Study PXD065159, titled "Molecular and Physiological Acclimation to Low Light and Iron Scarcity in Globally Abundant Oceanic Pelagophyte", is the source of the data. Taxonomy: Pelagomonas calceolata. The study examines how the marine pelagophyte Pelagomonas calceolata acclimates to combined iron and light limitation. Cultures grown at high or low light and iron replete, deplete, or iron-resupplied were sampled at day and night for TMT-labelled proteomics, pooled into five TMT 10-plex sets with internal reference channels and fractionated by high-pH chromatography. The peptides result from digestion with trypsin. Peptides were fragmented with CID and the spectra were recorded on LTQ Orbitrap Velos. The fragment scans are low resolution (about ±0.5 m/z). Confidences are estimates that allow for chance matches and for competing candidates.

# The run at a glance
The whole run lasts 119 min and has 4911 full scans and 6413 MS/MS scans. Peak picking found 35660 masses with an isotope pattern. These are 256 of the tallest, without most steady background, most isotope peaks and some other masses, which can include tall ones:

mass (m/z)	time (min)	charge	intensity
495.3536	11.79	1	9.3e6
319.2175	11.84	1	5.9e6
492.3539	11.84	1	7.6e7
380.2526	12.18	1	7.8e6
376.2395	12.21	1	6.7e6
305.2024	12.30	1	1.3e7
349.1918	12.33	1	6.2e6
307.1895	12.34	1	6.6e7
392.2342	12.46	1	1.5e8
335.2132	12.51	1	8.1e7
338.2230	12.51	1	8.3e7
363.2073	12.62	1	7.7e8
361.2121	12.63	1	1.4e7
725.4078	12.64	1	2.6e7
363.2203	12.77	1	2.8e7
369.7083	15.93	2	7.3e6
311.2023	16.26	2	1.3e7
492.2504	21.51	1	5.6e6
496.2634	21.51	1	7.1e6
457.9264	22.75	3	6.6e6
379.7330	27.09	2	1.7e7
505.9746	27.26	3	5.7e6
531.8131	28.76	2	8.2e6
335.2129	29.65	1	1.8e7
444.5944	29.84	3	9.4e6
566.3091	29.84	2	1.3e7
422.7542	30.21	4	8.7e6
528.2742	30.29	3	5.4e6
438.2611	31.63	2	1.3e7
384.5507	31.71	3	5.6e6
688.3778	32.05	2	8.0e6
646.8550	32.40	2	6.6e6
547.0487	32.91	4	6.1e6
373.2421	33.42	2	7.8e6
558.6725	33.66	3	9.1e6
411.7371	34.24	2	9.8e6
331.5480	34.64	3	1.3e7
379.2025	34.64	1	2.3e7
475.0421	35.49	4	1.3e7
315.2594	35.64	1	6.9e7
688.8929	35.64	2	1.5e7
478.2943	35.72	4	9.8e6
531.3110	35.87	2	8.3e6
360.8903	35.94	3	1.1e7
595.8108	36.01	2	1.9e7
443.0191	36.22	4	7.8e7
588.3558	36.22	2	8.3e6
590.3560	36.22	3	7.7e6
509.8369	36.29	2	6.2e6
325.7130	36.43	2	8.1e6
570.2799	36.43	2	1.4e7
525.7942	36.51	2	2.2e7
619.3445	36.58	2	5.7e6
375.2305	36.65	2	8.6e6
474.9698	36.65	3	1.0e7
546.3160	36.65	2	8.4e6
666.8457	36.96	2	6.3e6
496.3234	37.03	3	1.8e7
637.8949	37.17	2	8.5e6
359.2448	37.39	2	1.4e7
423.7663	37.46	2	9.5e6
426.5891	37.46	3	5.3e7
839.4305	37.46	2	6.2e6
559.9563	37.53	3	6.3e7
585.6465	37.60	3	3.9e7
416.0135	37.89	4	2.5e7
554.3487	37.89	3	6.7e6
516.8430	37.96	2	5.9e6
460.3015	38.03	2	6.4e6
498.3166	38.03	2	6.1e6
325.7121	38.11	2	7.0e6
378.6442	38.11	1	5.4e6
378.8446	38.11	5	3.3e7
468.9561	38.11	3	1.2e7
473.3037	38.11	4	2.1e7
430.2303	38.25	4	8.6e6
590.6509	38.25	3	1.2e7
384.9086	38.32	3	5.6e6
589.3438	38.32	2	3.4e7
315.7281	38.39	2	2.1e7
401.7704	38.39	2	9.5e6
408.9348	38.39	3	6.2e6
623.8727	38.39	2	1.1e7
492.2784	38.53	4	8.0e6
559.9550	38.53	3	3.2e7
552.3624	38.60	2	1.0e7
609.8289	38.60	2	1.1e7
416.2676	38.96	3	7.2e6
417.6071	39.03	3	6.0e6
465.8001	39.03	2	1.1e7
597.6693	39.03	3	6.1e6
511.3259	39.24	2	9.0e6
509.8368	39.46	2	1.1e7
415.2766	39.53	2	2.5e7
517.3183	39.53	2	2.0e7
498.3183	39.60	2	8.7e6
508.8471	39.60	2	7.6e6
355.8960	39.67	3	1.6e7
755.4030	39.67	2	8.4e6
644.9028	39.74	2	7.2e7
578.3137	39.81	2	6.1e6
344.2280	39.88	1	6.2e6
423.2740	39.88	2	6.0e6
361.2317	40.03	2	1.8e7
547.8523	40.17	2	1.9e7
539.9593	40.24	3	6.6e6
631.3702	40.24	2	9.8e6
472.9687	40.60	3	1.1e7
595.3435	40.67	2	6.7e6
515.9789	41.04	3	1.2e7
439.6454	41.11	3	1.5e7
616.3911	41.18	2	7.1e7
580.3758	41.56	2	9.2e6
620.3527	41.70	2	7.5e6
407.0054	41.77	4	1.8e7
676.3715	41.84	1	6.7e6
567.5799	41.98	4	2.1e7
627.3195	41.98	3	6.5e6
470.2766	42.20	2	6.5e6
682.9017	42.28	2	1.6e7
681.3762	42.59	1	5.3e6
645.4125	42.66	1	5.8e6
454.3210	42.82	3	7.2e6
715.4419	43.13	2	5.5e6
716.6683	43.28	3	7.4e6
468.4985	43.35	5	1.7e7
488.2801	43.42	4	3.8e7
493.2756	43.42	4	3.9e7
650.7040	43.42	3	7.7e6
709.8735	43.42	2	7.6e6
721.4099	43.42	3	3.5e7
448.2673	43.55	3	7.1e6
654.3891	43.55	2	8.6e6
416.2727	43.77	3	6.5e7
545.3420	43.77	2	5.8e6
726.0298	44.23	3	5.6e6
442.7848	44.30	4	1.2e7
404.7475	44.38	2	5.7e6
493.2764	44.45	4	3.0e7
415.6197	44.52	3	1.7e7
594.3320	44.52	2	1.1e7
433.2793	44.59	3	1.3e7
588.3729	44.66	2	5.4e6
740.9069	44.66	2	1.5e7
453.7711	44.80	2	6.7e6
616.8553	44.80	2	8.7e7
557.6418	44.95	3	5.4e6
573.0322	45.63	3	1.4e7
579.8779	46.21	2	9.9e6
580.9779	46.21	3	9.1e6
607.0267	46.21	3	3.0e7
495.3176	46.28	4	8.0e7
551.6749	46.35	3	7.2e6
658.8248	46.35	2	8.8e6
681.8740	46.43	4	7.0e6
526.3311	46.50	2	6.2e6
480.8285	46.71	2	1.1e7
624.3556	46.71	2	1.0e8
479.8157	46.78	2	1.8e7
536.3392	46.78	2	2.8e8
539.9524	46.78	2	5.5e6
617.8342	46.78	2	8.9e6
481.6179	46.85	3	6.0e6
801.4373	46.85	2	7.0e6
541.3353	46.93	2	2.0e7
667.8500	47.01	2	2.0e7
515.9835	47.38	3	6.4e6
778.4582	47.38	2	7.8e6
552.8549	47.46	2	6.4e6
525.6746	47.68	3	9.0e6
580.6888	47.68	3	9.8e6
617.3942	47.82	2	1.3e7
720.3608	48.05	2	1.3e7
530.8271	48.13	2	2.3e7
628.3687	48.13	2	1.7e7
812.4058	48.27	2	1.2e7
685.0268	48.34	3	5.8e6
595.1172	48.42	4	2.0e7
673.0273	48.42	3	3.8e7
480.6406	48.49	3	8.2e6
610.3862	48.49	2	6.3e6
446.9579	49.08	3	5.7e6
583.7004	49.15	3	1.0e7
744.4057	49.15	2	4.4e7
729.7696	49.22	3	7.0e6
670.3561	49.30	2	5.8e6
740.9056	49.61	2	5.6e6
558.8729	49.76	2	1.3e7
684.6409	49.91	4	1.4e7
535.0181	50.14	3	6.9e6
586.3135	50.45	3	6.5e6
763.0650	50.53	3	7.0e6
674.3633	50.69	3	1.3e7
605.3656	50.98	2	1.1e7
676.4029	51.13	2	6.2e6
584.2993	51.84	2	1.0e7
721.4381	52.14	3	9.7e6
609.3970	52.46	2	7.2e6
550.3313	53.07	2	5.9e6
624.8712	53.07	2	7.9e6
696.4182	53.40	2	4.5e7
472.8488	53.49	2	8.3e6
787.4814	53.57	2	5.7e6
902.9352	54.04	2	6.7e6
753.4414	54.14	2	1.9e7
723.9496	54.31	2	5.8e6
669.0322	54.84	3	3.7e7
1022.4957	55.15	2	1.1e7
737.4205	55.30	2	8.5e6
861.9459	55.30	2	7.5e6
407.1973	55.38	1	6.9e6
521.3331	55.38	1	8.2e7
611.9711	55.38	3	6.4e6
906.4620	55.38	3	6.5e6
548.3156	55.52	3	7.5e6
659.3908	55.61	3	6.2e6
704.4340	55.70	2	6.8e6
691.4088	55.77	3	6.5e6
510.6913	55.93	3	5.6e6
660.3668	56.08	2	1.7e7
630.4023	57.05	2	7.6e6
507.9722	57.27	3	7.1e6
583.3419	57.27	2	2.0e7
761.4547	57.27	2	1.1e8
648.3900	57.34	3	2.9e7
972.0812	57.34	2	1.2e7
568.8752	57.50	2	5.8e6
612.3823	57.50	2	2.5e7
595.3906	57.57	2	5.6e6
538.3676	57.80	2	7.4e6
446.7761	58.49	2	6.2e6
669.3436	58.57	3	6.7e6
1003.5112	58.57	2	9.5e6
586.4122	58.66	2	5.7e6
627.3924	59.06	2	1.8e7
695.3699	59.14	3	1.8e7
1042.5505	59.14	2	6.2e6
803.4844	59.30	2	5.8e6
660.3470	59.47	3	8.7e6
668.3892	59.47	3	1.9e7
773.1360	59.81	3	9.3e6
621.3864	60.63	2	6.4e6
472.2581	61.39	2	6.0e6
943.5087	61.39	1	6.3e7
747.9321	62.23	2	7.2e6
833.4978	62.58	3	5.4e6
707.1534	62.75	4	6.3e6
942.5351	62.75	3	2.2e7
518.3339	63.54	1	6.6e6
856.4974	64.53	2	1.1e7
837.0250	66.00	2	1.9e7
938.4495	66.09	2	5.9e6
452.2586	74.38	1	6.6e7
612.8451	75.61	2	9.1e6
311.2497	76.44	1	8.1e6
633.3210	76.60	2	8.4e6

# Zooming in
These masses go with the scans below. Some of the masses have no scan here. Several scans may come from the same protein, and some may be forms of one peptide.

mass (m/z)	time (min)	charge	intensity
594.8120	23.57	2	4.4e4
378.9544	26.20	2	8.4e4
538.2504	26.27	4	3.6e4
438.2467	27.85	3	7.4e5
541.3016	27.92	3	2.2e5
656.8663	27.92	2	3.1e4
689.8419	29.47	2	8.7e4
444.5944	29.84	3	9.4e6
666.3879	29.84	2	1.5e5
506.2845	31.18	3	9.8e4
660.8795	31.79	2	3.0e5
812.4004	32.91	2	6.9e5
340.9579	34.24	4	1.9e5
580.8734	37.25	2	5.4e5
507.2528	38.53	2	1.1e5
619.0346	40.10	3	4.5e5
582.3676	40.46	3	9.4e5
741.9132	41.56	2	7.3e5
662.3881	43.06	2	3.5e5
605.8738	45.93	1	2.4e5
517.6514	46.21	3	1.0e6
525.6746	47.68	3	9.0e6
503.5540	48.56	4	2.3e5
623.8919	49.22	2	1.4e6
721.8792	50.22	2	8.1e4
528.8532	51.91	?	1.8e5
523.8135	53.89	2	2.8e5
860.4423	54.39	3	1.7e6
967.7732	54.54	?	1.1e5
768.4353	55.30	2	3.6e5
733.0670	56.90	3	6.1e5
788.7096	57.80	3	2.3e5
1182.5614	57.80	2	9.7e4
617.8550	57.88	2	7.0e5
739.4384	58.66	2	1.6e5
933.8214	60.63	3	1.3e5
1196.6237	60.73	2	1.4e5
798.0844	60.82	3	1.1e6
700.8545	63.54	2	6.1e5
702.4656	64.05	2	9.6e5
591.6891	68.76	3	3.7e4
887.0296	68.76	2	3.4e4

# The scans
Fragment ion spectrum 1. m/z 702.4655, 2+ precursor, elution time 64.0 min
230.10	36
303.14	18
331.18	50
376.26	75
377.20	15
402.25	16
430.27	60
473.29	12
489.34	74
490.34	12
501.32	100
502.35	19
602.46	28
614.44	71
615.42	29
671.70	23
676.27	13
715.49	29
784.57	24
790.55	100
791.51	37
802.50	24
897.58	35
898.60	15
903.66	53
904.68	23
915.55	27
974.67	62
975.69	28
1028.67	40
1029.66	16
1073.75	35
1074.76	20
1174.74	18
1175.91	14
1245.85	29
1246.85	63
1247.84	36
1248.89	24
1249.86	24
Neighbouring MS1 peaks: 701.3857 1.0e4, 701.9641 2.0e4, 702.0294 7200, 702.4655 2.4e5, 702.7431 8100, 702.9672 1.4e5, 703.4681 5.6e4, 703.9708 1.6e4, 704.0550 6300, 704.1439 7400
Interpretation: (+229.16)-TVALTSLLK(+229.16)
Certainty: 99%
Peak labels:
m/z 303.14: a1
m/z 331.18: b1
m/z 376.26: y1
m/z 377.20: y1 M+1
m/z 402.25: a2
m/z 430.27: b2
m/z 473.29: a3
m/z 489.34: y2
m/z 490.34: y2 M+1
m/z 501.32: b3
m/z 502.35: b3 M+1
m/z 602.46: y3
m/z 614.44: b4
m/z 615.42: b4 M+1
m/z 715.49: b5
m/z 784.57: b6-H2O
m/z 790.55: y5
m/z 791.51: y5 M+1
m/z 802.50: b6
m/z 897.58: b7-H2O
m/z 898.60: b7-H2O M+1
m/z 903.66: y6
m/z 904.68: y6 M+1
m/z 915.55: b7
m/z 974.67: y7
m/z 975.69: y7 M+1
m/z 1028.67: b8
m/z 1029.66: b8 M+1
m/z 1073.75: y8
m/z 1074.76: y8 M+1

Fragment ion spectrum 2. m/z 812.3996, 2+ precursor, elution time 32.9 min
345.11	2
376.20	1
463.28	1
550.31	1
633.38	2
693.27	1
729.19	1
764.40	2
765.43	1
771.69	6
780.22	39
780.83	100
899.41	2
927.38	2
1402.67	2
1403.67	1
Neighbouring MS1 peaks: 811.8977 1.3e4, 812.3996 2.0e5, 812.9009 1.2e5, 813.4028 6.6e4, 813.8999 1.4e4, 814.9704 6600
Interpretation: (+229.16)-DSSSSAYM(+15.99)SSK(+229.16)
Certainty: 90%
Peak labels:
m/z 345.11: b1
m/z 376.20: y1
m/z 463.28: y2
m/z 550.31: y3
m/z 693.27: b5
m/z 764.40: b6
m/z 927.38: b7

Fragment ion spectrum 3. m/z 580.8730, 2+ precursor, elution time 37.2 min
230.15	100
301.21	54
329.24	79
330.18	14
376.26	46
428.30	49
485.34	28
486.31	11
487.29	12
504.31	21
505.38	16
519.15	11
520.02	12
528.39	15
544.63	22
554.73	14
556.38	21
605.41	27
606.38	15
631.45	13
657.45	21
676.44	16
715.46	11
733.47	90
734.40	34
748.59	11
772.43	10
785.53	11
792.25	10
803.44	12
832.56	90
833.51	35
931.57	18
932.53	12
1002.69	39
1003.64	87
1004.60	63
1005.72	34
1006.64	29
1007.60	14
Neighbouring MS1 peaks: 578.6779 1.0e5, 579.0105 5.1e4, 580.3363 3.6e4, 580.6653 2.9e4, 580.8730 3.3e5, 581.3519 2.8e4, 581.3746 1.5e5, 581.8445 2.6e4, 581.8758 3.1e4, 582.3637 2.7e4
Interpretation: (+229.16)-VVGATQK(+229.16)
Certainty: 99%
Peak labels:
m/z 301.21: a1
m/z 329.24: b1
m/z 376.26: y1
m/z 428.30: b2
m/z 485.34: b3
m/z 487.29: y2-NH3
m/z 504.31: y2
m/z 528.39: a4
m/z 556.38: b4
m/z 605.41: y3
m/z 657.45: b5
m/z 676.44: y4
m/z 715.46: y5-H2O
m/z 733.47: y5
m/z 734.40: y5 M+1
m/z 785.53: b6
m/z 832.56: y6
m/z 833.51: y6 M+1

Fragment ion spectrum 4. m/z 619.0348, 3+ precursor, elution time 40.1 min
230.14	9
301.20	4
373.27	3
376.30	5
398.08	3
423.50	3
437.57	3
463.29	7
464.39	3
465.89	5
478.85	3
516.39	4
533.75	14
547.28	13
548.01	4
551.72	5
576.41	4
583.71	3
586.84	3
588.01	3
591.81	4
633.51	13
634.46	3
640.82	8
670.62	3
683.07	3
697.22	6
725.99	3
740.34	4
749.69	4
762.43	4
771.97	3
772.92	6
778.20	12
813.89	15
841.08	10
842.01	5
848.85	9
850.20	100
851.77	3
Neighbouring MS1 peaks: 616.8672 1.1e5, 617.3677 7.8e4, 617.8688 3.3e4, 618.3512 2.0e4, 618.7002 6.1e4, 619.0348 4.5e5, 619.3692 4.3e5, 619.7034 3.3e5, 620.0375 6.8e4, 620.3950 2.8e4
Interpretation: (+229.16)-ASQK(+229.16)GYEGLSK(+229.16)
Certainty: 99%
Peak labels:
m/z 301.20: b1
m/z 376.30: y1
m/z 465.89: b5++
m/z 516.39: b3
m/z 547.28: b6++
m/z 576.41: y3
m/z 633.51: y4
m/z 634.46: y4 M+1
m/z 670.62: y8++
m/z 762.43: y5
m/z 778.20: y10++

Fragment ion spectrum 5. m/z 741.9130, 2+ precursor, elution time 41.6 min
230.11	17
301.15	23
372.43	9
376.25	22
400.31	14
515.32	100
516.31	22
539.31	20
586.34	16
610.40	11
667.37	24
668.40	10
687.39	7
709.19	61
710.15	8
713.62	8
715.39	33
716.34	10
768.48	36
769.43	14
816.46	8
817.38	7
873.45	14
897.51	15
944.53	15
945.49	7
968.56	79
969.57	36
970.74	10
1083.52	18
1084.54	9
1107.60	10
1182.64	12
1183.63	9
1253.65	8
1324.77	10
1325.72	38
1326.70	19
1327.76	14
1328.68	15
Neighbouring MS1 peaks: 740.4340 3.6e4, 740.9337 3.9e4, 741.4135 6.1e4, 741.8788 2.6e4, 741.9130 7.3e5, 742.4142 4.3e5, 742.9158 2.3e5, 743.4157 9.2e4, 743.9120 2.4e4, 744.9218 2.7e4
Interpretation: (+229.16)-AVDAETGAYK(+229.16)
Certainty: 99%
Peak labels:
m/z 301.15: b1
m/z 372.43: a2
m/z 376.25: y1
m/z 400.31: b2
m/z 515.32: b3
m/z 516.31: b3 M+1
m/z 539.31: y2
m/z 586.34: b4
m/z 610.40: y3
m/z 667.37: y4
m/z 668.40: y4 M+1
m/z 687.39: a5
m/z 715.39: b5
m/z 716.34: b5 M+1
m/z 768.48: y5
m/z 769.43: y5 M+1
m/z 816.46: b6
m/z 873.45: b7
m/z 897.51: y6
m/z 944.53: b8
m/z 945.49: b8 M+1
m/z 968.56: y7
m/z 969.57: y7 M+1
m/z 1083.52: y8
m/z 1084.54: y8 M+1
m/z 1107.60: b9
m/z 1182.64: y9
m/z 1183.63: y9 M+1

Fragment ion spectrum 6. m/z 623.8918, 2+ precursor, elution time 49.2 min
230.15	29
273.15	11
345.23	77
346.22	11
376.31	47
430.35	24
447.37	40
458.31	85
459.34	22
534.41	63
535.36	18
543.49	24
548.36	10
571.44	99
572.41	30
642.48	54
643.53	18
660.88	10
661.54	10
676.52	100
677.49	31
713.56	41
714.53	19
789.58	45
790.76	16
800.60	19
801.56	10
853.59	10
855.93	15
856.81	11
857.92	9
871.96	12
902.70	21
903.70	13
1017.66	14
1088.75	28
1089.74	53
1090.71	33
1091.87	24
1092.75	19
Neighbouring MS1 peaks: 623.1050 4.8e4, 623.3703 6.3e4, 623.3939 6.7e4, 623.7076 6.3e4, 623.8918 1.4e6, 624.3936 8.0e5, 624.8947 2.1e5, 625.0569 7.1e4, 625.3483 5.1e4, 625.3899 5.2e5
Interpretation: (+229.16)-DLLAASAK(+229.16)
Certainty: 99%
Peak labels:
m/z 345.23: b1
m/z 376.31: y1
m/z 430.35: a2 or y2-NH3
m/z 447.37: y2
m/z 458.31: b2
m/z 459.34: b2 M+1
m/z 534.41: y3
m/z 535.36: y3 M+1
m/z 543.49: a3
m/z 571.44: b3
m/z 572.41: b3 M+1
m/z 642.48: b4
m/z 643.53: b4 M+1
m/z 676.52: y5
m/z 677.49: y5 M+1
m/z 713.56: b5
m/z 714.53: b5 M+1
m/z 789.58: y6
m/z 790.76: y6 M+1
m/z 800.60: b6
m/z 801.56: b6 M+1
m/z 853.59: b7-H2O
m/z 902.70: y7
m/z 903.70: y7 M+1

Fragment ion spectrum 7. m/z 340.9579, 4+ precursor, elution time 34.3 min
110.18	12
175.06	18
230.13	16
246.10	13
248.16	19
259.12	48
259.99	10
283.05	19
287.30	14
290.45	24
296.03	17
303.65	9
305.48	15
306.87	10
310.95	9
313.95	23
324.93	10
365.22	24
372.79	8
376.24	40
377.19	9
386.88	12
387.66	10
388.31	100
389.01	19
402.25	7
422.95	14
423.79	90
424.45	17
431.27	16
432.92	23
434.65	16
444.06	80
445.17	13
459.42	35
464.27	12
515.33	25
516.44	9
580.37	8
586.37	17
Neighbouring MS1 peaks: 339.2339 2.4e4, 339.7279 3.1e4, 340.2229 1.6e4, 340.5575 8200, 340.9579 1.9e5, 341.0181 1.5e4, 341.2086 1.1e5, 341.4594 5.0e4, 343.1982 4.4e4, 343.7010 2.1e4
Interpretation: unidentified

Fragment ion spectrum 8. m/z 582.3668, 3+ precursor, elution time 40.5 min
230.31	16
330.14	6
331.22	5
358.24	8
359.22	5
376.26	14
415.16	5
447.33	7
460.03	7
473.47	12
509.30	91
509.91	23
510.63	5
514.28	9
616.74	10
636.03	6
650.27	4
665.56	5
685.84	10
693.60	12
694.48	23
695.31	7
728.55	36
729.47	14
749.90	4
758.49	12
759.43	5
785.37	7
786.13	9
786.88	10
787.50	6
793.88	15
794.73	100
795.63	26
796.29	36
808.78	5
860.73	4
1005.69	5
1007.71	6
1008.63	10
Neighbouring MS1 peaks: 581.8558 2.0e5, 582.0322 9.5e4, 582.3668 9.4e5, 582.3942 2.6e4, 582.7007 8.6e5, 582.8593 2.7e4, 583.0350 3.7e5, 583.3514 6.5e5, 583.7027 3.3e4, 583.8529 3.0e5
Interpretation: (+229.16)-QGVVDVNK(+229.16)AK(+229.16)
Certainty: 99%
Peak labels:
m/z 376.26: y1
m/z 415.16: b2
m/z 447.33: y2
m/z 460.03: y4++
m/z 509.30: y5++
m/z 514.28: b3
m/z 616.74: y7++
m/z 694.48: y9++
m/z 728.55: b5
m/z 729.47: b5 M+1
m/z 787.50: y3-NH3

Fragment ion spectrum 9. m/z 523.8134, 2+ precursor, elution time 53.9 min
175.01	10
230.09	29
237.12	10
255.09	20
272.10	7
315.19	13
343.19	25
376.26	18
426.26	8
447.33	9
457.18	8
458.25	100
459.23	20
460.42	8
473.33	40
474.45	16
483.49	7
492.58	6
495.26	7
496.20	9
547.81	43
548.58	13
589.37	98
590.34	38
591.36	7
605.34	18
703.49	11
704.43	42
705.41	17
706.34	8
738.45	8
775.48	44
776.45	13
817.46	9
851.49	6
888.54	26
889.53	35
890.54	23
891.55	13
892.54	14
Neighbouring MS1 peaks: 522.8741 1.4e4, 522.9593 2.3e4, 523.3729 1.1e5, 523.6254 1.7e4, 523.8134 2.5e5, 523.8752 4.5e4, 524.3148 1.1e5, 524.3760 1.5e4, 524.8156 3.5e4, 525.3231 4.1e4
Interpretation: (+229.16)-LDFVAPR
Certainty: 99%
Peak labels:
m/z 175.01: y1
m/z 255.09: y2-NH3
m/z 272.10: y2
m/z 315.19: a1
m/z 343.19: y3 or b1
m/z 458.25: b2
m/z 459.23: b2 M+1
m/z 589.37: y5
m/z 590.34: y5 M+1
m/z 605.34: b3
m/z 704.43: y6 or b4
m/z 775.48: b5
m/z 776.45: b5 M+1

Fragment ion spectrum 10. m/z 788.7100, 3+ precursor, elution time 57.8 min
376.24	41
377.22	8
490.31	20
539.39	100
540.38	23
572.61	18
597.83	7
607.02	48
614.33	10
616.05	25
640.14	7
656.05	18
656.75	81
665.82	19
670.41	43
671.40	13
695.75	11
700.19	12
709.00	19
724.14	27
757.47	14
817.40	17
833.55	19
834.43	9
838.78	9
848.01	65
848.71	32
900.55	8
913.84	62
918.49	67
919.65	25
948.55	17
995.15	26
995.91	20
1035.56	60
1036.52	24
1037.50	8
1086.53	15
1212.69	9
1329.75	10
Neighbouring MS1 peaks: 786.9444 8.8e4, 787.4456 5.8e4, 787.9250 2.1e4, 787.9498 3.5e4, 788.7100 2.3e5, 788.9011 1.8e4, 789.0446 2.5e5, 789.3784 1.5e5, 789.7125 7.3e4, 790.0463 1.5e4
Interpretation: (+229.16)-EMPDDTPAGSVSDYMYK(+229.16)
Certainty: 99%
Peak labels:
m/z 376.24: y1
m/z 377.22: y1 M+1
m/z 490.31: b2
m/z 539.39: y2
m/z 540.38: y2 M+1
m/z 572.61: b9++
m/z 607.02: b10-H2O++
m/z 616.05: b10++
m/z 640.14: y9++
m/z 670.41: y3
m/z 671.40: y3 M+1
m/z 709.00: b12++
m/z 724.14: y11++
m/z 757.47: b13-H2O++
m/z 817.40: b5
m/z 833.55: y4
m/z 834.43: y4 M+1
m/z 848.01: b14++
m/z 900.55: b6-H2O
m/z 913.84: b15++
m/z 918.49: b6
m/z 919.65: b6 M+1
m/z 948.55: y5
m/z 995.15: b16++
m/z 1035.56: y6
m/z 1036.52: y6 M+1
m/z 1086.53: b8
m/z 1329.75: b11

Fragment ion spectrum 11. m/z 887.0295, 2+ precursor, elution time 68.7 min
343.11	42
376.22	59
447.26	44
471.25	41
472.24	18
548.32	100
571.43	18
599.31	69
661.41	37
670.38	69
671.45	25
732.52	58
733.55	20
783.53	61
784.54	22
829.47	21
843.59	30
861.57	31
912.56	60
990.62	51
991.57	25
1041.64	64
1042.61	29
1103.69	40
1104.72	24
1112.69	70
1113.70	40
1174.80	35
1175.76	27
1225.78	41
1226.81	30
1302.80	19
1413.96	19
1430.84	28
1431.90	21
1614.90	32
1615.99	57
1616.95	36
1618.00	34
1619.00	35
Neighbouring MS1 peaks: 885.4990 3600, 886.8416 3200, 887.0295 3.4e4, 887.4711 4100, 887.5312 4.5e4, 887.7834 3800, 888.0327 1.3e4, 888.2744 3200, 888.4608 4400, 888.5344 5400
Interpretation: (+229.16)-IQQALEEAITAK(+229.16)
Certainty: 99%
Peak labels:
m/z 343.11: b1
m/z 376.22: y1
m/z 447.26: y2
m/z 471.25: b2
m/z 548.32: y3
m/z 571.43: a3
m/z 599.31: b3
m/z 661.41: y4
m/z 670.38: b4
m/z 671.45: b4 M+1
m/z 732.52: y5
m/z 733.55: y5 M+1
m/z 783.53: b5
m/z 784.54: b5 M+1
m/z 843.59: y6-H2O
m/z 861.57: y6
m/z 912.56: b6
m/z 990.62: y7
m/z 991.57: y7 M+1
m/z 1041.64: b7
m/z 1042.61: b7 M+1
m/z 1103.69: y8
m/z 1104.72: y8 M+1
m/z 1112.69: b8
m/z 1113.70: b8 M+1
m/z 1174.80: y9
m/z 1175.76: y9 M+1
m/z 1225.78: b9
m/z 1226.81: b9 M+1
m/z 1302.80: y10
m/z 1413.96: y11-NH3
m/z 1430.84: y11
m/z 1431.90: y11 M+1

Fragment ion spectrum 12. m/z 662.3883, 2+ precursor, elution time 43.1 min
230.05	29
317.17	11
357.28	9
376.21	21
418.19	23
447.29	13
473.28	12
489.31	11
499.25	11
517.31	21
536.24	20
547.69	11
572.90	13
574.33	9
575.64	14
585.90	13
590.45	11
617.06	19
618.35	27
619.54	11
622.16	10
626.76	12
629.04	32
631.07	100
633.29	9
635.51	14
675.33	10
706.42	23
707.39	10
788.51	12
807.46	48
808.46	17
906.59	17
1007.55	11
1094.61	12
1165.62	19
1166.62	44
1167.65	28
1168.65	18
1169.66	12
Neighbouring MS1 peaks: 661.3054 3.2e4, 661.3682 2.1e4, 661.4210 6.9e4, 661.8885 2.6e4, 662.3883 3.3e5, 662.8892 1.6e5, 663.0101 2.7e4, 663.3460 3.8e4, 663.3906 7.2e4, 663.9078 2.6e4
Interpretation: (+229.16)-STVTGLC(+57.02)K(+229.16)
Certainty: 98%
Peak labels:
m/z 317.17: b1
m/z 376.21: y1
m/z 418.19: b2
m/z 489.31: a3
m/z 499.25: b3-H2O
m/z 517.31: b3
m/z 536.24: y2
m/z 618.35: b4
m/z 619.54: b4 M+1
m/z 675.33: b5
m/z 706.42: y4
m/z 707.39: y4 M+1
m/z 788.51: b6
m/z 807.46: y5
m/z 808.46: y5 M+1
m/z 906.59: y6
m/z 1007.55: y7

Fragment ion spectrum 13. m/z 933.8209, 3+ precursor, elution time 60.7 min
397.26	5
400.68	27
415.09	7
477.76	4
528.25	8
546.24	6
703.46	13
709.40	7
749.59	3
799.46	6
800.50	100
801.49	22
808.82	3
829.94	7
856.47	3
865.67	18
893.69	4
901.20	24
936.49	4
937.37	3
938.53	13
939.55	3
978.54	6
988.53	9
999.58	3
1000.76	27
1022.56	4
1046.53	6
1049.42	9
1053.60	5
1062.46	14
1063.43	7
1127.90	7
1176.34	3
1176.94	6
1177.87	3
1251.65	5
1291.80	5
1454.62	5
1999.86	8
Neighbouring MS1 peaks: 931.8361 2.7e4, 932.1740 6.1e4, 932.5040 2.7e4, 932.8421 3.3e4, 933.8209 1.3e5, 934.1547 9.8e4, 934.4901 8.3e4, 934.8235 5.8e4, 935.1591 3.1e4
Interpretation: no reliable match

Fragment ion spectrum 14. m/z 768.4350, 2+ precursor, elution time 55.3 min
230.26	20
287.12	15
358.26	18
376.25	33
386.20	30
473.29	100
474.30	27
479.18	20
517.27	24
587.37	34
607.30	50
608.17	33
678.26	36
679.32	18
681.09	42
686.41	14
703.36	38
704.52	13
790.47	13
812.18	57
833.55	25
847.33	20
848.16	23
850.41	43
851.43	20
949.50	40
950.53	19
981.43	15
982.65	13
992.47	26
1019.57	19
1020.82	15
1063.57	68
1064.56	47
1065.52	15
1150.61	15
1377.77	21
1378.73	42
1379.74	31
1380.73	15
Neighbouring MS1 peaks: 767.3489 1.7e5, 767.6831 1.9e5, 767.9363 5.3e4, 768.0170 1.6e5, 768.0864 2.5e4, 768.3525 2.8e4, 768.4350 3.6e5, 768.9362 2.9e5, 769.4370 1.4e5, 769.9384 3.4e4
Interpretation: (+229.16)-GVMGEFVNPK(+229.16)
Certainty: 99%
Peak labels:
m/z 287.12: b1
m/z 358.26: a2 or y1-H2O
m/z 376.25: y1
m/z 386.20: b2
m/z 473.29: y2
m/z 474.30: y2 M+1
m/z 517.27: b3
m/z 587.37: y3
m/z 686.41: y4
m/z 703.36: b5
m/z 704.52: b5 M+1
m/z 833.55: y5
m/z 850.41: b6
m/z 851.43: b6 M+1
m/z 949.50: b7
m/z 950.53: b7 M+1
m/z 1019.57: y7
m/z 1063.57: b8
m/z 1064.56: b8 M+1
m/z 1150.61: y8

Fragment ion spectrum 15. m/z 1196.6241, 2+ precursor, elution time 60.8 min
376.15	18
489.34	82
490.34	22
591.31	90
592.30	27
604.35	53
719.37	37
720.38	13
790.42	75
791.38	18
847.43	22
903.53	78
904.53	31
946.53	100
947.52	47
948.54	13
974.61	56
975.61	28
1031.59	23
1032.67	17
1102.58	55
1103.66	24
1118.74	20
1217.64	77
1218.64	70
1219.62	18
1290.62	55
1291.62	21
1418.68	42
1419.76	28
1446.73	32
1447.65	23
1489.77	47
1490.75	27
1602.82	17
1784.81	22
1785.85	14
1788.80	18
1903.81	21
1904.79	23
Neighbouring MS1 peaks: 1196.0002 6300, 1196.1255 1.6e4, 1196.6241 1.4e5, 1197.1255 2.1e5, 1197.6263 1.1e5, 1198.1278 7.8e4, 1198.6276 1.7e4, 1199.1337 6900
Interpretation: (+229.16)-VFDQAIAGAN(+0.98)GGDVGADDLK(+229.16)
Certainty: 98%
Peak labels:
m/z 376.15: y1
m/z 489.34: y2
m/z 490.34: y2 M+1
m/z 591.31: b3
m/z 592.30: b3 M+1
m/z 604.35: y3
m/z 719.37: y4 or b4
m/z 790.42: y5 or b5
m/z 847.43: y6
m/z 903.53: b6
m/z 904.53: b6 M+1
m/z 946.53: y7
m/z 947.52: y7 M+1
m/z 974.61: b7
m/z 975.61: b7 M+1
m/z 1031.59: b8
m/z 1102.58: b9
m/z 1103.66: b9 M+1
m/z 1118.74: y9
m/z 1217.64: b10
m/z 1218.64: b10 M+1
m/z 1290.62: y11
m/z 1291.62: y11 M+1
m/z 1418.68: y13
m/z 1419.76: y13 M+1
m/z 1446.73: b13
m/z 1447.65: b13 M+1
m/z 1489.77: y14
m/z 1490.75: y14 M+1
m/z 1602.82: y15 or b15
m/z 1784.81: y17-NH3
m/z 1785.85: y17-NH3 M+1
m/z 1788.80: b17
m/z 1903.81: b18
m/z 1904.79: b18 M+1

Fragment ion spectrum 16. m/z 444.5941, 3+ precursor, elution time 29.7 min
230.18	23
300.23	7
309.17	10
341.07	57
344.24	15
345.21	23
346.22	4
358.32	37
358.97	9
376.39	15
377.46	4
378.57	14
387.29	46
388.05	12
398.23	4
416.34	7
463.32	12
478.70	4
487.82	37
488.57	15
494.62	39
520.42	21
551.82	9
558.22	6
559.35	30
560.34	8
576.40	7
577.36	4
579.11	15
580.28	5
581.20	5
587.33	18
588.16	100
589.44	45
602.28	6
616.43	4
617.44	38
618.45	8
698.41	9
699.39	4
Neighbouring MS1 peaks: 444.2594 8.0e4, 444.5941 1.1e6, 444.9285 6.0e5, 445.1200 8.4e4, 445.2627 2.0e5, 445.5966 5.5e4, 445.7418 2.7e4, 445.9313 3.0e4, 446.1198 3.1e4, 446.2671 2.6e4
Interpretation: (+229.16)-DVDRPGSK(+229.16)
Certainty: 99%
Peak labels:
m/z 300.23: y4-H2O++
m/z 309.17: y4++
m/z 345.21: b1
m/z 358.32: b4++ or y1-H2O
m/z 376.39: y1
m/z 377.46: y1 M+1
m/z 387.29: y5++
m/z 416.34: a2
m/z 463.32: y2
m/z 478.70: b7++
m/z 494.62: y7++
m/z 520.42: y3
m/z 559.35: b3
m/z 560.34: b3 M+1
m/z 617.44: y4
m/z 618.45: y4 M+1
m/z 698.41: b4-NH3
m/z 699.39: b4-NH3 M+1

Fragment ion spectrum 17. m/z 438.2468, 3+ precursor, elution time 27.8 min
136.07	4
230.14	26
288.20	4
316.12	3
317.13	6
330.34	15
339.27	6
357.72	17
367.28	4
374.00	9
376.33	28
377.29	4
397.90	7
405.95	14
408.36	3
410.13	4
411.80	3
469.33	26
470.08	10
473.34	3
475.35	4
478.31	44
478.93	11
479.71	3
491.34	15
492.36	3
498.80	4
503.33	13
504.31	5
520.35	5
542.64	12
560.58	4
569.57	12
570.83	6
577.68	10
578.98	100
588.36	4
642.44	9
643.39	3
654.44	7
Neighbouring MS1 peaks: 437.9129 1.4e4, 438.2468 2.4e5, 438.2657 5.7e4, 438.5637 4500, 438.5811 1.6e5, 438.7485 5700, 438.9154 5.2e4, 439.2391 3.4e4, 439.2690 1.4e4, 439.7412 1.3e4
Interpretation: (+229.16)-SGERYDK(+229.16)
Certainty: 99%
Peak labels:
m/z 136.07: imm. Y
m/z 330.34: b4++
m/z 376.33: y1
m/z 377.29: y1 M+1
m/z 405.95: y4++
m/z 411.80: b5++
m/z 469.33: b6++
m/z 473.34: y2-H2O
m/z 475.35: a3
m/z 491.34: y2
m/z 492.36: y2 M+1
m/z 498.80: y6++
m/z 503.33: b3
m/z 504.31: b3 M+1
m/z 654.44: y3

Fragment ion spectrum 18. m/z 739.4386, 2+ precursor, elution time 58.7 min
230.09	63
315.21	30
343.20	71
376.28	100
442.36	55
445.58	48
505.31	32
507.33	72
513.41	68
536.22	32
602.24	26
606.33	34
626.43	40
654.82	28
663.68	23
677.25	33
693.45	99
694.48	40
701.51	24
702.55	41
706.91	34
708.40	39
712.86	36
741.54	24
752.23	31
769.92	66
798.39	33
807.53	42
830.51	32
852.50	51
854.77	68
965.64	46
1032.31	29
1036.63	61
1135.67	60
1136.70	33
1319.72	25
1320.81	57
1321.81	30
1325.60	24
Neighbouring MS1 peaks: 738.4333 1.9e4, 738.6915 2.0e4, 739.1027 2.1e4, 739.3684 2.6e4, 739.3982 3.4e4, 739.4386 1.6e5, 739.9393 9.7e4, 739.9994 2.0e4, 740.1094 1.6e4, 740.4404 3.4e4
Interpretation: (+229.16)-IVALDMTEK(+229.16)
Certainty: 99%
Peak labels:
m/z 315.21: a1
m/z 343.20: b1
m/z 376.28: y1
m/z 442.36: b2
m/z 505.31: y2
m/z 513.41: b3
m/z 606.33: y3
m/z 626.43: b4
m/z 741.54: b5
m/z 852.50: y5
m/z 965.64: y6
m/z 1036.63: y7
m/z 1135.67: y8
m/z 1136.70: y8 M+1

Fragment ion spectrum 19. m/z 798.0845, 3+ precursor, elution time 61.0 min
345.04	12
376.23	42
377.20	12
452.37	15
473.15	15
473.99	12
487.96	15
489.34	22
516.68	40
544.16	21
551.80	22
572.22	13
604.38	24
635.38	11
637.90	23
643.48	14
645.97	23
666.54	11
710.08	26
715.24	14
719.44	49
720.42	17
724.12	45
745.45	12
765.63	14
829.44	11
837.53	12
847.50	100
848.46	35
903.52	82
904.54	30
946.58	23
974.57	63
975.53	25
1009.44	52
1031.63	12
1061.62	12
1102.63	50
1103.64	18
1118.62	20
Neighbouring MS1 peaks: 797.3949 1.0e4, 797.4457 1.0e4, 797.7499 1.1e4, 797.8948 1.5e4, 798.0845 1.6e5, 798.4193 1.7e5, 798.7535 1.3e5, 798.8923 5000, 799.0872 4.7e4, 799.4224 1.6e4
The same neutral mass as scan 15, in a different charge state and at about the same time. The peaks in common include that scan's b8, b9, y1, y2, y3, y6, y7 and y9.
Interpretation: (+229.16)-VFDQAIAGAN(+0.98)GGDVGADDLK(+229.16)
Certainty: 90%
Peak labels:
m/z 376.23: y1
m/z 377.20: y1 M+1
m/z 487.96: b7++
m/z 489.34: y2
m/z 604.38: y3
m/z 637.90: b11++
m/z 645.97: y11++
m/z 666.54: b12++
m/z 710.08: y13++
m/z 719.44: y4 or b4
m/z 724.12: b13++
m/z 745.45: y14++
m/z 829.44: y6-H2O
m/z 837.53: y16++ or b16++
m/z 847.50: y6
m/z 848.46: y6 M+1
m/z 903.52: b6
m/z 904.54: b6 M+1
m/z 946.58: y7
m/z 974.57: b7
m/z 975.53: b7 M+1
m/z 1009.44: b19++
m/z 1031.63: b8
m/z 1061.62: y8
m/z 1102.63: b9
m/z 1103.64: b9 M+1
m/z 1118.62: y9

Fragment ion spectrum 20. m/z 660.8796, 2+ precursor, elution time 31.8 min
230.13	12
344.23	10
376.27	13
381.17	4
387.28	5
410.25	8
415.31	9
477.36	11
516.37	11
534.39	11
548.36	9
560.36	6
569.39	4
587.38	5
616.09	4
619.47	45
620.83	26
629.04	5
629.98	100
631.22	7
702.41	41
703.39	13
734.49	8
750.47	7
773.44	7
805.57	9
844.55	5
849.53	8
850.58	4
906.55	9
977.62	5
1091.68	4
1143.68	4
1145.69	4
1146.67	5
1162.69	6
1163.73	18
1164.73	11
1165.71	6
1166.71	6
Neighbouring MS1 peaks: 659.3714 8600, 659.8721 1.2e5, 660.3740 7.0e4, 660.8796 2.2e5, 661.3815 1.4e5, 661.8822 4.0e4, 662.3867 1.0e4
Interpretation: (+229.16)-NATADAATK(+229.16)
Certainty: 99%
Peak labels:
m/z 344.23: b1
m/z 376.27: y1
m/z 387.28: a2
m/z 415.31: b2
m/z 477.36: y2
m/z 516.37: b3
m/z 548.36: y3
m/z 569.39: b4-H2O
m/z 587.38: b4
m/z 619.47: y4
m/z 702.41: b5
m/z 703.39: b5 M+1
m/z 734.49: y5
m/z 773.44: b6
m/z 805.57: y6
m/z 844.55: b7
m/z 906.55: y7
m/z 977.62: y8

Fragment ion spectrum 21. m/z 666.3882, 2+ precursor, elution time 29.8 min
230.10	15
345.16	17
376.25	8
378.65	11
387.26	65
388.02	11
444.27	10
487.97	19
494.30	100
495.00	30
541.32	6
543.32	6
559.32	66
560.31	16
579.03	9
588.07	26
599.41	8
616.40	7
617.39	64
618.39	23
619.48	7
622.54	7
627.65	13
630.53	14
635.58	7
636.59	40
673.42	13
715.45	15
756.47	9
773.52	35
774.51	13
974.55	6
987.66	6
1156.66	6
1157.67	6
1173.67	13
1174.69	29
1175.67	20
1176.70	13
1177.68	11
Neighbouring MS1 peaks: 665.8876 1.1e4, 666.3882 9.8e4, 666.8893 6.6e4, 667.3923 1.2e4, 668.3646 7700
Same neutral mass as scan 16, in a different charge state and at about the same time. The peaks in common include scan 16's b1, b3, y1, y4, y5++ and y7++.
Interpretation: (+229.16)-DVDRPGSK(+229.16)
Certainty: 98%
Peak labels:
m/z 345.16: b1
m/z 376.25: y1
m/z 387.26: y5++
m/z 444.27: b2
m/z 494.30: y7++
m/z 541.32: b3-H2O
m/z 559.32: b3
m/z 560.31: b3 M+1
m/z 599.41: y4-H2O
m/z 617.39: y4
m/z 618.39: y4 M+1
m/z 715.45: b4
m/z 756.47: y5-NH3
m/z 773.52: y5
m/z 774.51: y5 M+1
m/z 987.66: y7

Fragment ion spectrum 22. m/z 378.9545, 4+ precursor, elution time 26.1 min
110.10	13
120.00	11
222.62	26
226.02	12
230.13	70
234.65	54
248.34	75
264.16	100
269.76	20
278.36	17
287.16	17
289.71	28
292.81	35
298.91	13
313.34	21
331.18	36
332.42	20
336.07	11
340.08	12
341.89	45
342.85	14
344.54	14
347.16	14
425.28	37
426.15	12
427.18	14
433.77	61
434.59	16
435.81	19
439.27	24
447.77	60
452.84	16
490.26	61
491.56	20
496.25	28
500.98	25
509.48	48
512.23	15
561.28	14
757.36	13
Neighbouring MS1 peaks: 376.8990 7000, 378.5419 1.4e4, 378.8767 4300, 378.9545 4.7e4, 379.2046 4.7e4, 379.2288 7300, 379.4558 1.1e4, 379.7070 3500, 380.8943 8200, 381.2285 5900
Interpretation: (+229.16)-EHFNHENK(+229.16)
Certainty: 60%
Peak labels:
m/z 110.10: imm. H
m/z 120.00: imm. F
m/z 331.18: a1
m/z 340.08: y6+++
m/z 341.89: b6+++
m/z 435.81: y5++
m/z 447.77: b5++
m/z 490.26: y2
m/z 496.25: b2
m/z 509.48: y6++
m/z 512.23: b6++
m/z 757.36: b4

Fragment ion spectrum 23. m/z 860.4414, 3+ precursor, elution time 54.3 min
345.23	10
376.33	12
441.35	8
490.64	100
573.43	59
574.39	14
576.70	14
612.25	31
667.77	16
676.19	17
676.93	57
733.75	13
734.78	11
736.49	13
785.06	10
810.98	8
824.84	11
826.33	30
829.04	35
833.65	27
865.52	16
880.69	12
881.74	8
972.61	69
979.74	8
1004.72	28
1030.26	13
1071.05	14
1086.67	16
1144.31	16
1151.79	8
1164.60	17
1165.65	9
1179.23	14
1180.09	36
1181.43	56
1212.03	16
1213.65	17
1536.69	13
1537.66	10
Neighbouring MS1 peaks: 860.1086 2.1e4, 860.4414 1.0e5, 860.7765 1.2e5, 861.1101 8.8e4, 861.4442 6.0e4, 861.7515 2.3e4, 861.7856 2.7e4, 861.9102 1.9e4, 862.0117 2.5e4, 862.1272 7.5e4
Interpretation: (+229.16)-DLDYEM(+15.99)TDEAGDVFK(+229.16)K(+229.16)
Certainty: 99%
Peak labels:
m/z 345.23: b1
m/z 376.33: y1
m/z 490.64: y4++
m/z 573.43: b3
m/z 574.39: b3 M+1
m/z 576.70: y6++
m/z 612.25: y7++
m/z 667.77: y8-H2O++
m/z 733.75: y2
m/z 736.49: b4
m/z 865.52: b5
m/z 880.69: y3
m/z 881.74: y3 M+1
m/z 979.74: y4
m/z 1151.79: y6

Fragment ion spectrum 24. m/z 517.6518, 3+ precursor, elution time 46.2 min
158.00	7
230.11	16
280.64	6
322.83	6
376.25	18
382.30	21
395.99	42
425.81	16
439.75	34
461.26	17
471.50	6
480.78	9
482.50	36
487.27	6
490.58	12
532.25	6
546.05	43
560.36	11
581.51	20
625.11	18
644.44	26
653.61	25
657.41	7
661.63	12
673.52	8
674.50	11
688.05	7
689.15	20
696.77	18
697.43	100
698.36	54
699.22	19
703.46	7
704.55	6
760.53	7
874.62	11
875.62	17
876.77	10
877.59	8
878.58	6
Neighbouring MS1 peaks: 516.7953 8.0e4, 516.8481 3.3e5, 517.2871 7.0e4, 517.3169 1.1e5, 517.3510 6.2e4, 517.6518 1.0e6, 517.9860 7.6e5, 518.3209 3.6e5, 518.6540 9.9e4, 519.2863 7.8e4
Interpretation: (+229.16)-K(+229.16)GFSLVASGAR
Certainty: 99%
Peak labels:
m/z 158.00: y1-NH3
m/z 280.64: y6++
m/z 322.83: b2++
m/z 439.75: b4++
m/z 461.26: y5
m/z 482.50: y10++
m/z 487.27: b5-H2O++
m/z 546.05: b6++
m/z 560.36: y6
m/z 581.51: b7++
m/z 625.11: b8++
m/z 644.44: b2
m/z 653.61: b9++
m/z 673.52: y7
m/z 689.15: b10++
m/z 760.53: y8

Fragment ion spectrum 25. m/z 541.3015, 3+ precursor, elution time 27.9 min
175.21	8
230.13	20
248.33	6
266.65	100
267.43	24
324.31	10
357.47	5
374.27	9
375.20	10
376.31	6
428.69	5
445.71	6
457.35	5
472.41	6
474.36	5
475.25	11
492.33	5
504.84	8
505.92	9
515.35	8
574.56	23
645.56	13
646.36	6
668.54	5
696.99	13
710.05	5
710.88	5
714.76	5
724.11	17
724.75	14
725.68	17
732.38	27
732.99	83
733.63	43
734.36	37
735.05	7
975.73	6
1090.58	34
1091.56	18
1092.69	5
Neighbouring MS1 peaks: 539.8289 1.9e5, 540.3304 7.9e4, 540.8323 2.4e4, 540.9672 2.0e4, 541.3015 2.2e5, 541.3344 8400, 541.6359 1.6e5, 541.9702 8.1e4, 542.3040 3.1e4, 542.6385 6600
Interpretation: (+229.16)-GSTVASGGEDK(+229.16)R
Certainty: 99%
Peak labels:
m/z 175.21: y1
m/z 266.65: y2++
m/z 324.31: y3++
m/z 374.27: b2
m/z 445.71: y6++
m/z 457.35: b3-H2O
m/z 475.25: b3
m/z 515.35: y2-NH3
m/z 574.56: y9++ or b4
m/z 645.56: b5
m/z 646.36: b5 M+1
m/z 668.54: y11++
m/z 724.75: b11++
m/z 732.38: b6
m/z 975.73: b9
m/z 1090.58: b10
m/z 1091.56: b10 M+1

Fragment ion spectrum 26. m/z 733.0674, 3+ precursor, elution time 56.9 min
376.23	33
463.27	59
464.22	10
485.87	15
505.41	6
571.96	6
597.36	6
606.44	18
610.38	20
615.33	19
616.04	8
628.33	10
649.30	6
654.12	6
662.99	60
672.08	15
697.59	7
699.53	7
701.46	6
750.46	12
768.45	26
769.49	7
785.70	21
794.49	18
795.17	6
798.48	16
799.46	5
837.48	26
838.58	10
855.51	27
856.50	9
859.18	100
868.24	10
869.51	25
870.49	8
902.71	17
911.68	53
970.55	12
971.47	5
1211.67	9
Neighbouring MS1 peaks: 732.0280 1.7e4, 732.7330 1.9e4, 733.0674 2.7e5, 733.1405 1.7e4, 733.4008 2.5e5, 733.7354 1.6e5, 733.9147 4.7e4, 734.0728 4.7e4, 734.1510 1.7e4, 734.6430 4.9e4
Interpretation: (+229.16)-NLGNVAATGDSISGTFSK(+229.16)
Certainty: 99%
Peak labels:
m/z 376.23: y1
m/z 463.27: y2
m/z 464.22: y2 M+1
m/z 485.87: b8++
m/z 505.41: b9-H2O++
m/z 571.96: b10++
m/z 606.44: b11-H2O++
m/z 610.38: y3
m/z 615.33: b11++
m/z 628.33: b4
m/z 662.99: b12-H2O++
m/z 672.08: b12++
m/z 699.53: a5
m/z 750.46: y5-H2O
m/z 768.45: y5
m/z 769.49: y5 M+1
m/z 785.70: y14++ or b15-H2O++
m/z 794.49: b15++
m/z 798.48: b6
m/z 799.46: b6 M+1
m/z 837.48: y6-H2O
m/z 838.58: y6-H2O M+1
m/z 855.51: y6
m/z 856.50: y6 M+1
m/z 859.18: b16-H2O++
m/z 868.24: b16++
m/z 869.51: b7
m/z 870.49: b7 M+1
m/z 902.71: b17-H2O++
m/z 911.68: b17++
m/z 970.55: b8
m/z 971.47: b8 M+1
m/z 1211.67: b11-H2O

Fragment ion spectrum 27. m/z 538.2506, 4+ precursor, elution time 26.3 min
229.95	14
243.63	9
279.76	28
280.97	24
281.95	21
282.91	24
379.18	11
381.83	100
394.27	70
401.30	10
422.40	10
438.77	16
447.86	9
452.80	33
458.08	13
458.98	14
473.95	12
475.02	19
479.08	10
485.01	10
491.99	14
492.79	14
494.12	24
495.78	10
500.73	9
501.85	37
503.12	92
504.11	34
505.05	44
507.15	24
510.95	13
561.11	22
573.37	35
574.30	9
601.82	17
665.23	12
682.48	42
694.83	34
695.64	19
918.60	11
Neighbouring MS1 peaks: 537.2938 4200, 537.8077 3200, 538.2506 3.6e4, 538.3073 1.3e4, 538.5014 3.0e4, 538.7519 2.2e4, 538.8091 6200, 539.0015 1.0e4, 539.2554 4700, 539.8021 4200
Interpretation: (+229.16)-RGDGGDGADDGADGGGYRPR
Certainty: 90%
Peak labels:
m/z 279.76: b3++
m/z 381.83: y7++
m/z 394.27: b6++
m/z 475.02: y9++
m/z 503.12: y10++
m/z 561.11: y11++
m/z 573.37: b10++ or y4-H2O
m/z 601.82: b11++
m/z 682.48: y14++
m/z 694.83: b13++

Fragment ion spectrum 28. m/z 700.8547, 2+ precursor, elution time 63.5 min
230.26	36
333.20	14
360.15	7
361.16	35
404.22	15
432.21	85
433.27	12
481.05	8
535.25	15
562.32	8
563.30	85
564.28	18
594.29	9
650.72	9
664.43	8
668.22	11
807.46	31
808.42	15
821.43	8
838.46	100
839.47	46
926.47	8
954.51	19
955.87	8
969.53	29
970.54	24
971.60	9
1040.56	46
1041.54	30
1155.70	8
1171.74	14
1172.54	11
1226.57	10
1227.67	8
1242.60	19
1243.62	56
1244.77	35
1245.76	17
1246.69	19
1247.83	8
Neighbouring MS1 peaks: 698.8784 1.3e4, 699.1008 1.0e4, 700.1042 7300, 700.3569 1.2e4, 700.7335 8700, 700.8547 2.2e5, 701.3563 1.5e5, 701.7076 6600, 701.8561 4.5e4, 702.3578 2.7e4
Interpretation: (+229.16)-MAMPFFSNAR
Certainty: 99%
Peak labels:
m/z 333.20: a1
m/z 360.15: y3
m/z 361.16: b1
m/z 404.22: a2
m/z 432.21: b2
m/z 433.27: b2 M+1
m/z 535.25: a3
m/z 563.30: b3
m/z 564.28: b3 M+1
m/z 594.29: y5
m/z 807.46: b5
m/z 808.42: b5 M+1
m/z 821.43: y7-NH3
m/z 838.46: y7
m/z 839.47: y7 M+1
m/z 926.47: a6
m/z 954.51: b6
m/z 969.53: y8
m/z 1040.56: y9
m/z 1041.54: b7
m/z 1155.70: b8
m/z 1226.57: b9
m/z 1227.67: b9 M+1

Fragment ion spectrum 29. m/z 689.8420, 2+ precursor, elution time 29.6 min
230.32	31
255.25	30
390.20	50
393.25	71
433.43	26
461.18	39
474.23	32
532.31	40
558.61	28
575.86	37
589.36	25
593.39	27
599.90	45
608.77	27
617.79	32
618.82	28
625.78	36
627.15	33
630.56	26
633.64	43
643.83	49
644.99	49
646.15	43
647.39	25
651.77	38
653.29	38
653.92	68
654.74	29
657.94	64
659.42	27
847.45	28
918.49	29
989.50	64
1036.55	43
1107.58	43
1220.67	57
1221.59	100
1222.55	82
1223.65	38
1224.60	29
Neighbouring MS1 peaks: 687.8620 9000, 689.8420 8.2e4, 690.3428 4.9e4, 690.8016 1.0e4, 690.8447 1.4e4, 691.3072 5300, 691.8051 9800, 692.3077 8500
Interpretation: (+229.16)-C(+57.02)AATC(+57.02)TAAAPR
Certainty: 99%
Peak labels:
m/z 255.25: y2-NH3
m/z 390.20: b1
m/z 461.18: b2
m/z 532.31: b3
m/z 847.45: y8
m/z 918.49: y9
m/z 989.50: y10
m/z 1036.55: b8
m/z 1107.58: b9

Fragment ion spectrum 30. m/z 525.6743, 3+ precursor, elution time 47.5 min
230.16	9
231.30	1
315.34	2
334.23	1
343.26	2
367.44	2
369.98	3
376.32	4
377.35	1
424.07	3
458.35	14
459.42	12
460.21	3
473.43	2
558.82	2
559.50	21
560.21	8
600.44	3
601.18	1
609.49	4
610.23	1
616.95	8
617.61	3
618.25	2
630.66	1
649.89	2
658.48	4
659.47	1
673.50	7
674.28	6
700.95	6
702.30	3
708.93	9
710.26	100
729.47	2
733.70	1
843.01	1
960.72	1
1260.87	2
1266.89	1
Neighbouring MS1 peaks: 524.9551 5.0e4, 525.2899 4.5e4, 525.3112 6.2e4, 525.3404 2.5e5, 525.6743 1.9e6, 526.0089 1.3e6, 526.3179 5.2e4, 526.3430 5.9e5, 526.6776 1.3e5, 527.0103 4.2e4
Interpretation: (+229.16)-LDAEALK(+229.16)K(+229.16)
Certainty: 99%
Peak labels:
m/z 343.26: b1
m/z 376.32: y1
m/z 377.35: y1 M+1
m/z 424.07: y3++
m/z 458.35: b2
m/z 559.50: y6++
m/z 600.44: b7++
m/z 616.95: y7++
m/z 658.48: b4
m/z 659.47: b4 M+1
m/z 729.47: b5

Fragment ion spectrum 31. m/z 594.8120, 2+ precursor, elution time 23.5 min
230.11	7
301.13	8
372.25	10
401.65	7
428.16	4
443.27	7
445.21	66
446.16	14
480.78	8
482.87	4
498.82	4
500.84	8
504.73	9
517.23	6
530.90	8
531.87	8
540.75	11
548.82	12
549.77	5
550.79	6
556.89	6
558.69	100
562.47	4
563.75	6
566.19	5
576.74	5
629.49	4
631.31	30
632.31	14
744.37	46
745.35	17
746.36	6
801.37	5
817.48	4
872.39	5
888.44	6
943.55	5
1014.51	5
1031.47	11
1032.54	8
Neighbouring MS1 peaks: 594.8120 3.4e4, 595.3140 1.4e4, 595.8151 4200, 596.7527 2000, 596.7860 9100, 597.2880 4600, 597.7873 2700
Interpretation: (+229.16)-AAADADGAAAR
Certainty: 99%
Peak labels:
m/z 301.13: b1
m/z 372.25: b2
m/z 428.16: y5-NH3
m/z 443.27: b3
m/z 445.21: y5
m/z 446.16: y5 M+1
m/z 629.49: b5
m/z 631.31: y7
m/z 632.31: y7 M+1
m/z 744.37: b6
m/z 745.35: b6 M+1
m/z 801.37: b7
m/z 817.48: y9
m/z 872.39: b8
m/z 888.44: y10
m/z 943.55: b9
m/z 1014.51: b10

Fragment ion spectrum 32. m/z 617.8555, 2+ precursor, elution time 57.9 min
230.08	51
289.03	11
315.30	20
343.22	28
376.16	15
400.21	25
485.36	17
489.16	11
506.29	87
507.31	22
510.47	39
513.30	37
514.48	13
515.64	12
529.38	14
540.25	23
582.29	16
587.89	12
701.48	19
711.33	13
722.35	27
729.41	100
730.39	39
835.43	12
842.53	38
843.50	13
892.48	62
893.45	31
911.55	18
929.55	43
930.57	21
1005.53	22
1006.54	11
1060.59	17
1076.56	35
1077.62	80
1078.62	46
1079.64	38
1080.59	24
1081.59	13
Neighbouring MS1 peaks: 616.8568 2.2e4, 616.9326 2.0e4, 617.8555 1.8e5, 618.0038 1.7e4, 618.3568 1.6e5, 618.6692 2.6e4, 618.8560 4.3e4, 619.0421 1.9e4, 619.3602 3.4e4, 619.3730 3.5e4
Interpretation: (+229.16)-LGLSELSMR
Certainty: 99%
Peak labels:
m/z 289.03: y2-NH3
m/z 315.30: a1
m/z 343.22: b1
m/z 376.16: y3-NH3
m/z 400.21: b2
m/z 485.36: a3
m/z 489.16: y4-NH3
m/z 506.29: y4
m/z 507.31: y4 M+1
m/z 513.30: b3
m/z 514.48: b3 M+1
m/z 582.29: b4-H2O
m/z 701.48: a5
m/z 711.33: b5-H2O
m/z 722.35: y6
m/z 729.41: b5
m/z 730.39: b5 M+1
m/z 835.43: y7
m/z 842.53: b6
m/z 843.50: b6 M+1
m/z 892.48: y8
m/z 893.45: y8 M+1
m/z 911.55: b7-H2O
m/z 929.55: b7
m/z 930.57: b7 M+1
m/z 1060.59: b8

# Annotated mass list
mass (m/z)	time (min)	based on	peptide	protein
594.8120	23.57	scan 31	(+229.16)-AAADADGAAAR	Uncharacterized protein (A0A8J2SIM1)
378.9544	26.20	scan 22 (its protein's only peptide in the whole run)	(+229.16)-EHFNHENK(+229.16) (uncertain)	Cyclopropane-fatty-acyl-phospholipid synthase (A0A7S4E3H6), if the peptide is right (rests on one peptide)
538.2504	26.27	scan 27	(+229.16)-RGDGGDGADDGADGGGYRPR	Uncharacterized protein (A0A8J2SIM1)
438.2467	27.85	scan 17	(+229.16)-SGERYDK(+229.16)	protein disulfide-isomerase (A0A8J2X553)
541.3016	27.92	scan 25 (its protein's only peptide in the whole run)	(+229.16)-GSTVASGGEDK(+229.16)R	U-box domain-containing protein (A0A7S4EAC4) (rests on one peptide)
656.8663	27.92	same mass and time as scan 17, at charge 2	(+229.16)-SGERYDK(+229.16)	protein disulfide-isomerase (A0A8J2X553)
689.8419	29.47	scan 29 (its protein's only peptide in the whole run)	(+229.16)-C(+57.02)AATC(+57.02)TAAAPR	Uncharacterized protein (A0A8J2SBY4) (rests on one peptide)
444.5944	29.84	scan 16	(+229.16)-DVDRPGSK(+229.16)	50S ribosomal protein L3, chloroplastic (A0A8J2SH30)
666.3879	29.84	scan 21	(+229.16)-DVDRPGSK(+229.16)	50S ribosomal protein L3, chloroplastic (A0A8J2SH30)
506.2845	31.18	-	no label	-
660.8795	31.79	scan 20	(+229.16)-NATADAATK(+229.16)	UTP-monosaccharide-1-phosphate uridylyltransferase (A0A7S3ZRW1)
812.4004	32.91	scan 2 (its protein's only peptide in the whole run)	(+229.16)-DSSSSAYM(+15.99)SSK(+229.16)	Heat shock protein 90 (A0A7S3ZUZ5) (rests on one peptide)
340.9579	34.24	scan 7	no label	-
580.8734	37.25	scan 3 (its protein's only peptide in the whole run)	(+229.16)-VVGATQK(+229.16)	oligopeptidase A (A0A8J2SPY0) (rests on one peptide)
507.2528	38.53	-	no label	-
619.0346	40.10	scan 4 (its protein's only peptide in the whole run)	(+229.16)-ASQK(+229.16)GYEGLSK(+229.16)	EF-hand domain-containing protein (A0A8J2WX28) (rests on one peptide)
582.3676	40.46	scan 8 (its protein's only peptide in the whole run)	(+229.16)-QGVVDVNK(+229.16)AK(+229.16)	Hsp70-Hsp90 organising protein (A0A8J2S883) (rests on one peptide)
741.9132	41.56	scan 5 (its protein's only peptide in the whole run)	(+229.16)-AVDAETGAYK(+229.16)	Thiol-disulfide oxidoreductase DCC (A0A7S4E8F1) (rests on one peptide)
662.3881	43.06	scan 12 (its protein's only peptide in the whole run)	(+229.16)-STVTGLC(+57.02)K(+229.16)	EF-hand domain-containing protein (A0A8J2T2K7) (rests on one peptide)
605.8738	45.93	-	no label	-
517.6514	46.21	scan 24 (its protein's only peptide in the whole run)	(+229.16)-K(+229.16)GFSLVASGAR	Uncharacterized protein (A0A8J2WIE4) (rests on one peptide)
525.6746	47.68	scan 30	(+229.16)-LDAEALK(+229.16)K(+229.16)	protein disulfide-isomerase (A0A8J2X553)
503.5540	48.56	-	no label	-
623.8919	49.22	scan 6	(+229.16)-DLLAASAK(+229.16)	UTP-monosaccharide-1-phosphate uridylyltransferase (A0A7S3ZRW1)
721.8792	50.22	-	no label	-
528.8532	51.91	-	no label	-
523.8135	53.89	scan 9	(+229.16)-LDFVAPR	Uncharacterized protein (A0A8J2SIM1)
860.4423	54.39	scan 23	(+229.16)-DLDYEM(+15.99)TDEAGDVFK(+229.16)K(+229.16)	AAA+ ATPase domain-containing protein (A0A8J2WWG8)
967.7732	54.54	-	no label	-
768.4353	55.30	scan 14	(+229.16)-GVMGEFVNPK(+229.16)	UTP-monosaccharide-1-phosphate uridylyltransferase (A0A7S3ZRW1)
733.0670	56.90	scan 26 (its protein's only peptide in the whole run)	(+229.16)-NLGNVAATGDSISGTFSK(+229.16)	Uncharacterized protein (A0A8J2SPL4) (rests on one peptide)
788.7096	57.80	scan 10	(+229.16)-EMPDDTPAGSVSDYMYK(+229.16)	AAA+ ATPase domain-containing protein (A0A8J2WWG8)
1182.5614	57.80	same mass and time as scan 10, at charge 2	(+229.16)-EMPDDTPAGSVSDYMYK(+229.16)	AAA+ ATPase domain-containing protein (A0A8J2WWG8)
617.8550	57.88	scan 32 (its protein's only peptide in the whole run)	(+229.16)-LGLSELSMR	Arginine kinase (A0A8J2X1S0) (rests on one peptide)
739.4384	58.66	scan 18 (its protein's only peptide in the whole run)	(+229.16)-IVALDMTEK(+229.16)	non-specific serine/threonine protein kinase (A0A7S3ZZ19) (rests on one peptide)
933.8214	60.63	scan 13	no label	-
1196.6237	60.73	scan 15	(+229.16)-VFDQAIAGAN(+0.98)GGDVGADDLK(+229.16)	AAA+ ATPase domain-containing protein (A0A8J2WWG8)
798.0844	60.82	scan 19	(+229.16)-VFDQAIAGAN(+0.98)GGDVGADDLK(+229.16)	AAA+ ATPase domain-containing protein (A0A8J2WWG8)
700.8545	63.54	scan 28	(+229.16)-MAMPFFSNAR	AAA+ ATPase domain-containing protein (A0A8J2WWG8)
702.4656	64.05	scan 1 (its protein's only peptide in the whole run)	(+229.16)-TVALTSLLK(+229.16)	CSN8/PSMD8/EIF3K domain-containing protein (A0A7S3ZRY4) (rests on one peptide)
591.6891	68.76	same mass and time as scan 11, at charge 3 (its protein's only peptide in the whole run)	(+229.16)-IQQALEEAITAK(+229.16)	DNA ligase 1 (A0A8J2SV64) (rests on one peptide)
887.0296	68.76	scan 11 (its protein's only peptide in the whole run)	(+229.16)-IQQALEEAITAK(+229.16)	DNA ligase 1 (A0A8J2SV64) (rests on one peptide)

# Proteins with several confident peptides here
- Scans 6, 14 and 20: 3 peptides of UTP-monosaccharide-1-phosphate uridylyltransferase (PCAL00307_LOCUS7141, A0A7S3ZRW1). These scans cover residues 114-121, 406-415 and 463-471 of its 651 residues.
- Scans 9, 27 and 31: 3 peptides of Uncharacterized protein (PECAL_3P28280, A0A8J2SIM1). These scans cover residues 92-111, 1648-1658 and 2172-2178 of its 2211 residues.
- Scans 10, 15, 19, 23 and 28: 4 peptides of AAA+ ATPase domain-containing protein (PECAL_3P11740, A0A8J2WWG8). These scans cover residues 145-161, 361-376, 382-391 and 408-427 of its 451 residues.
- Scans 17 and 30: 2 peptides of protein disulfide-isomerase (PECAL_4P27180, A0A8J2X553). These scans cover residues 196-203 and 220-226 of its 466 residues.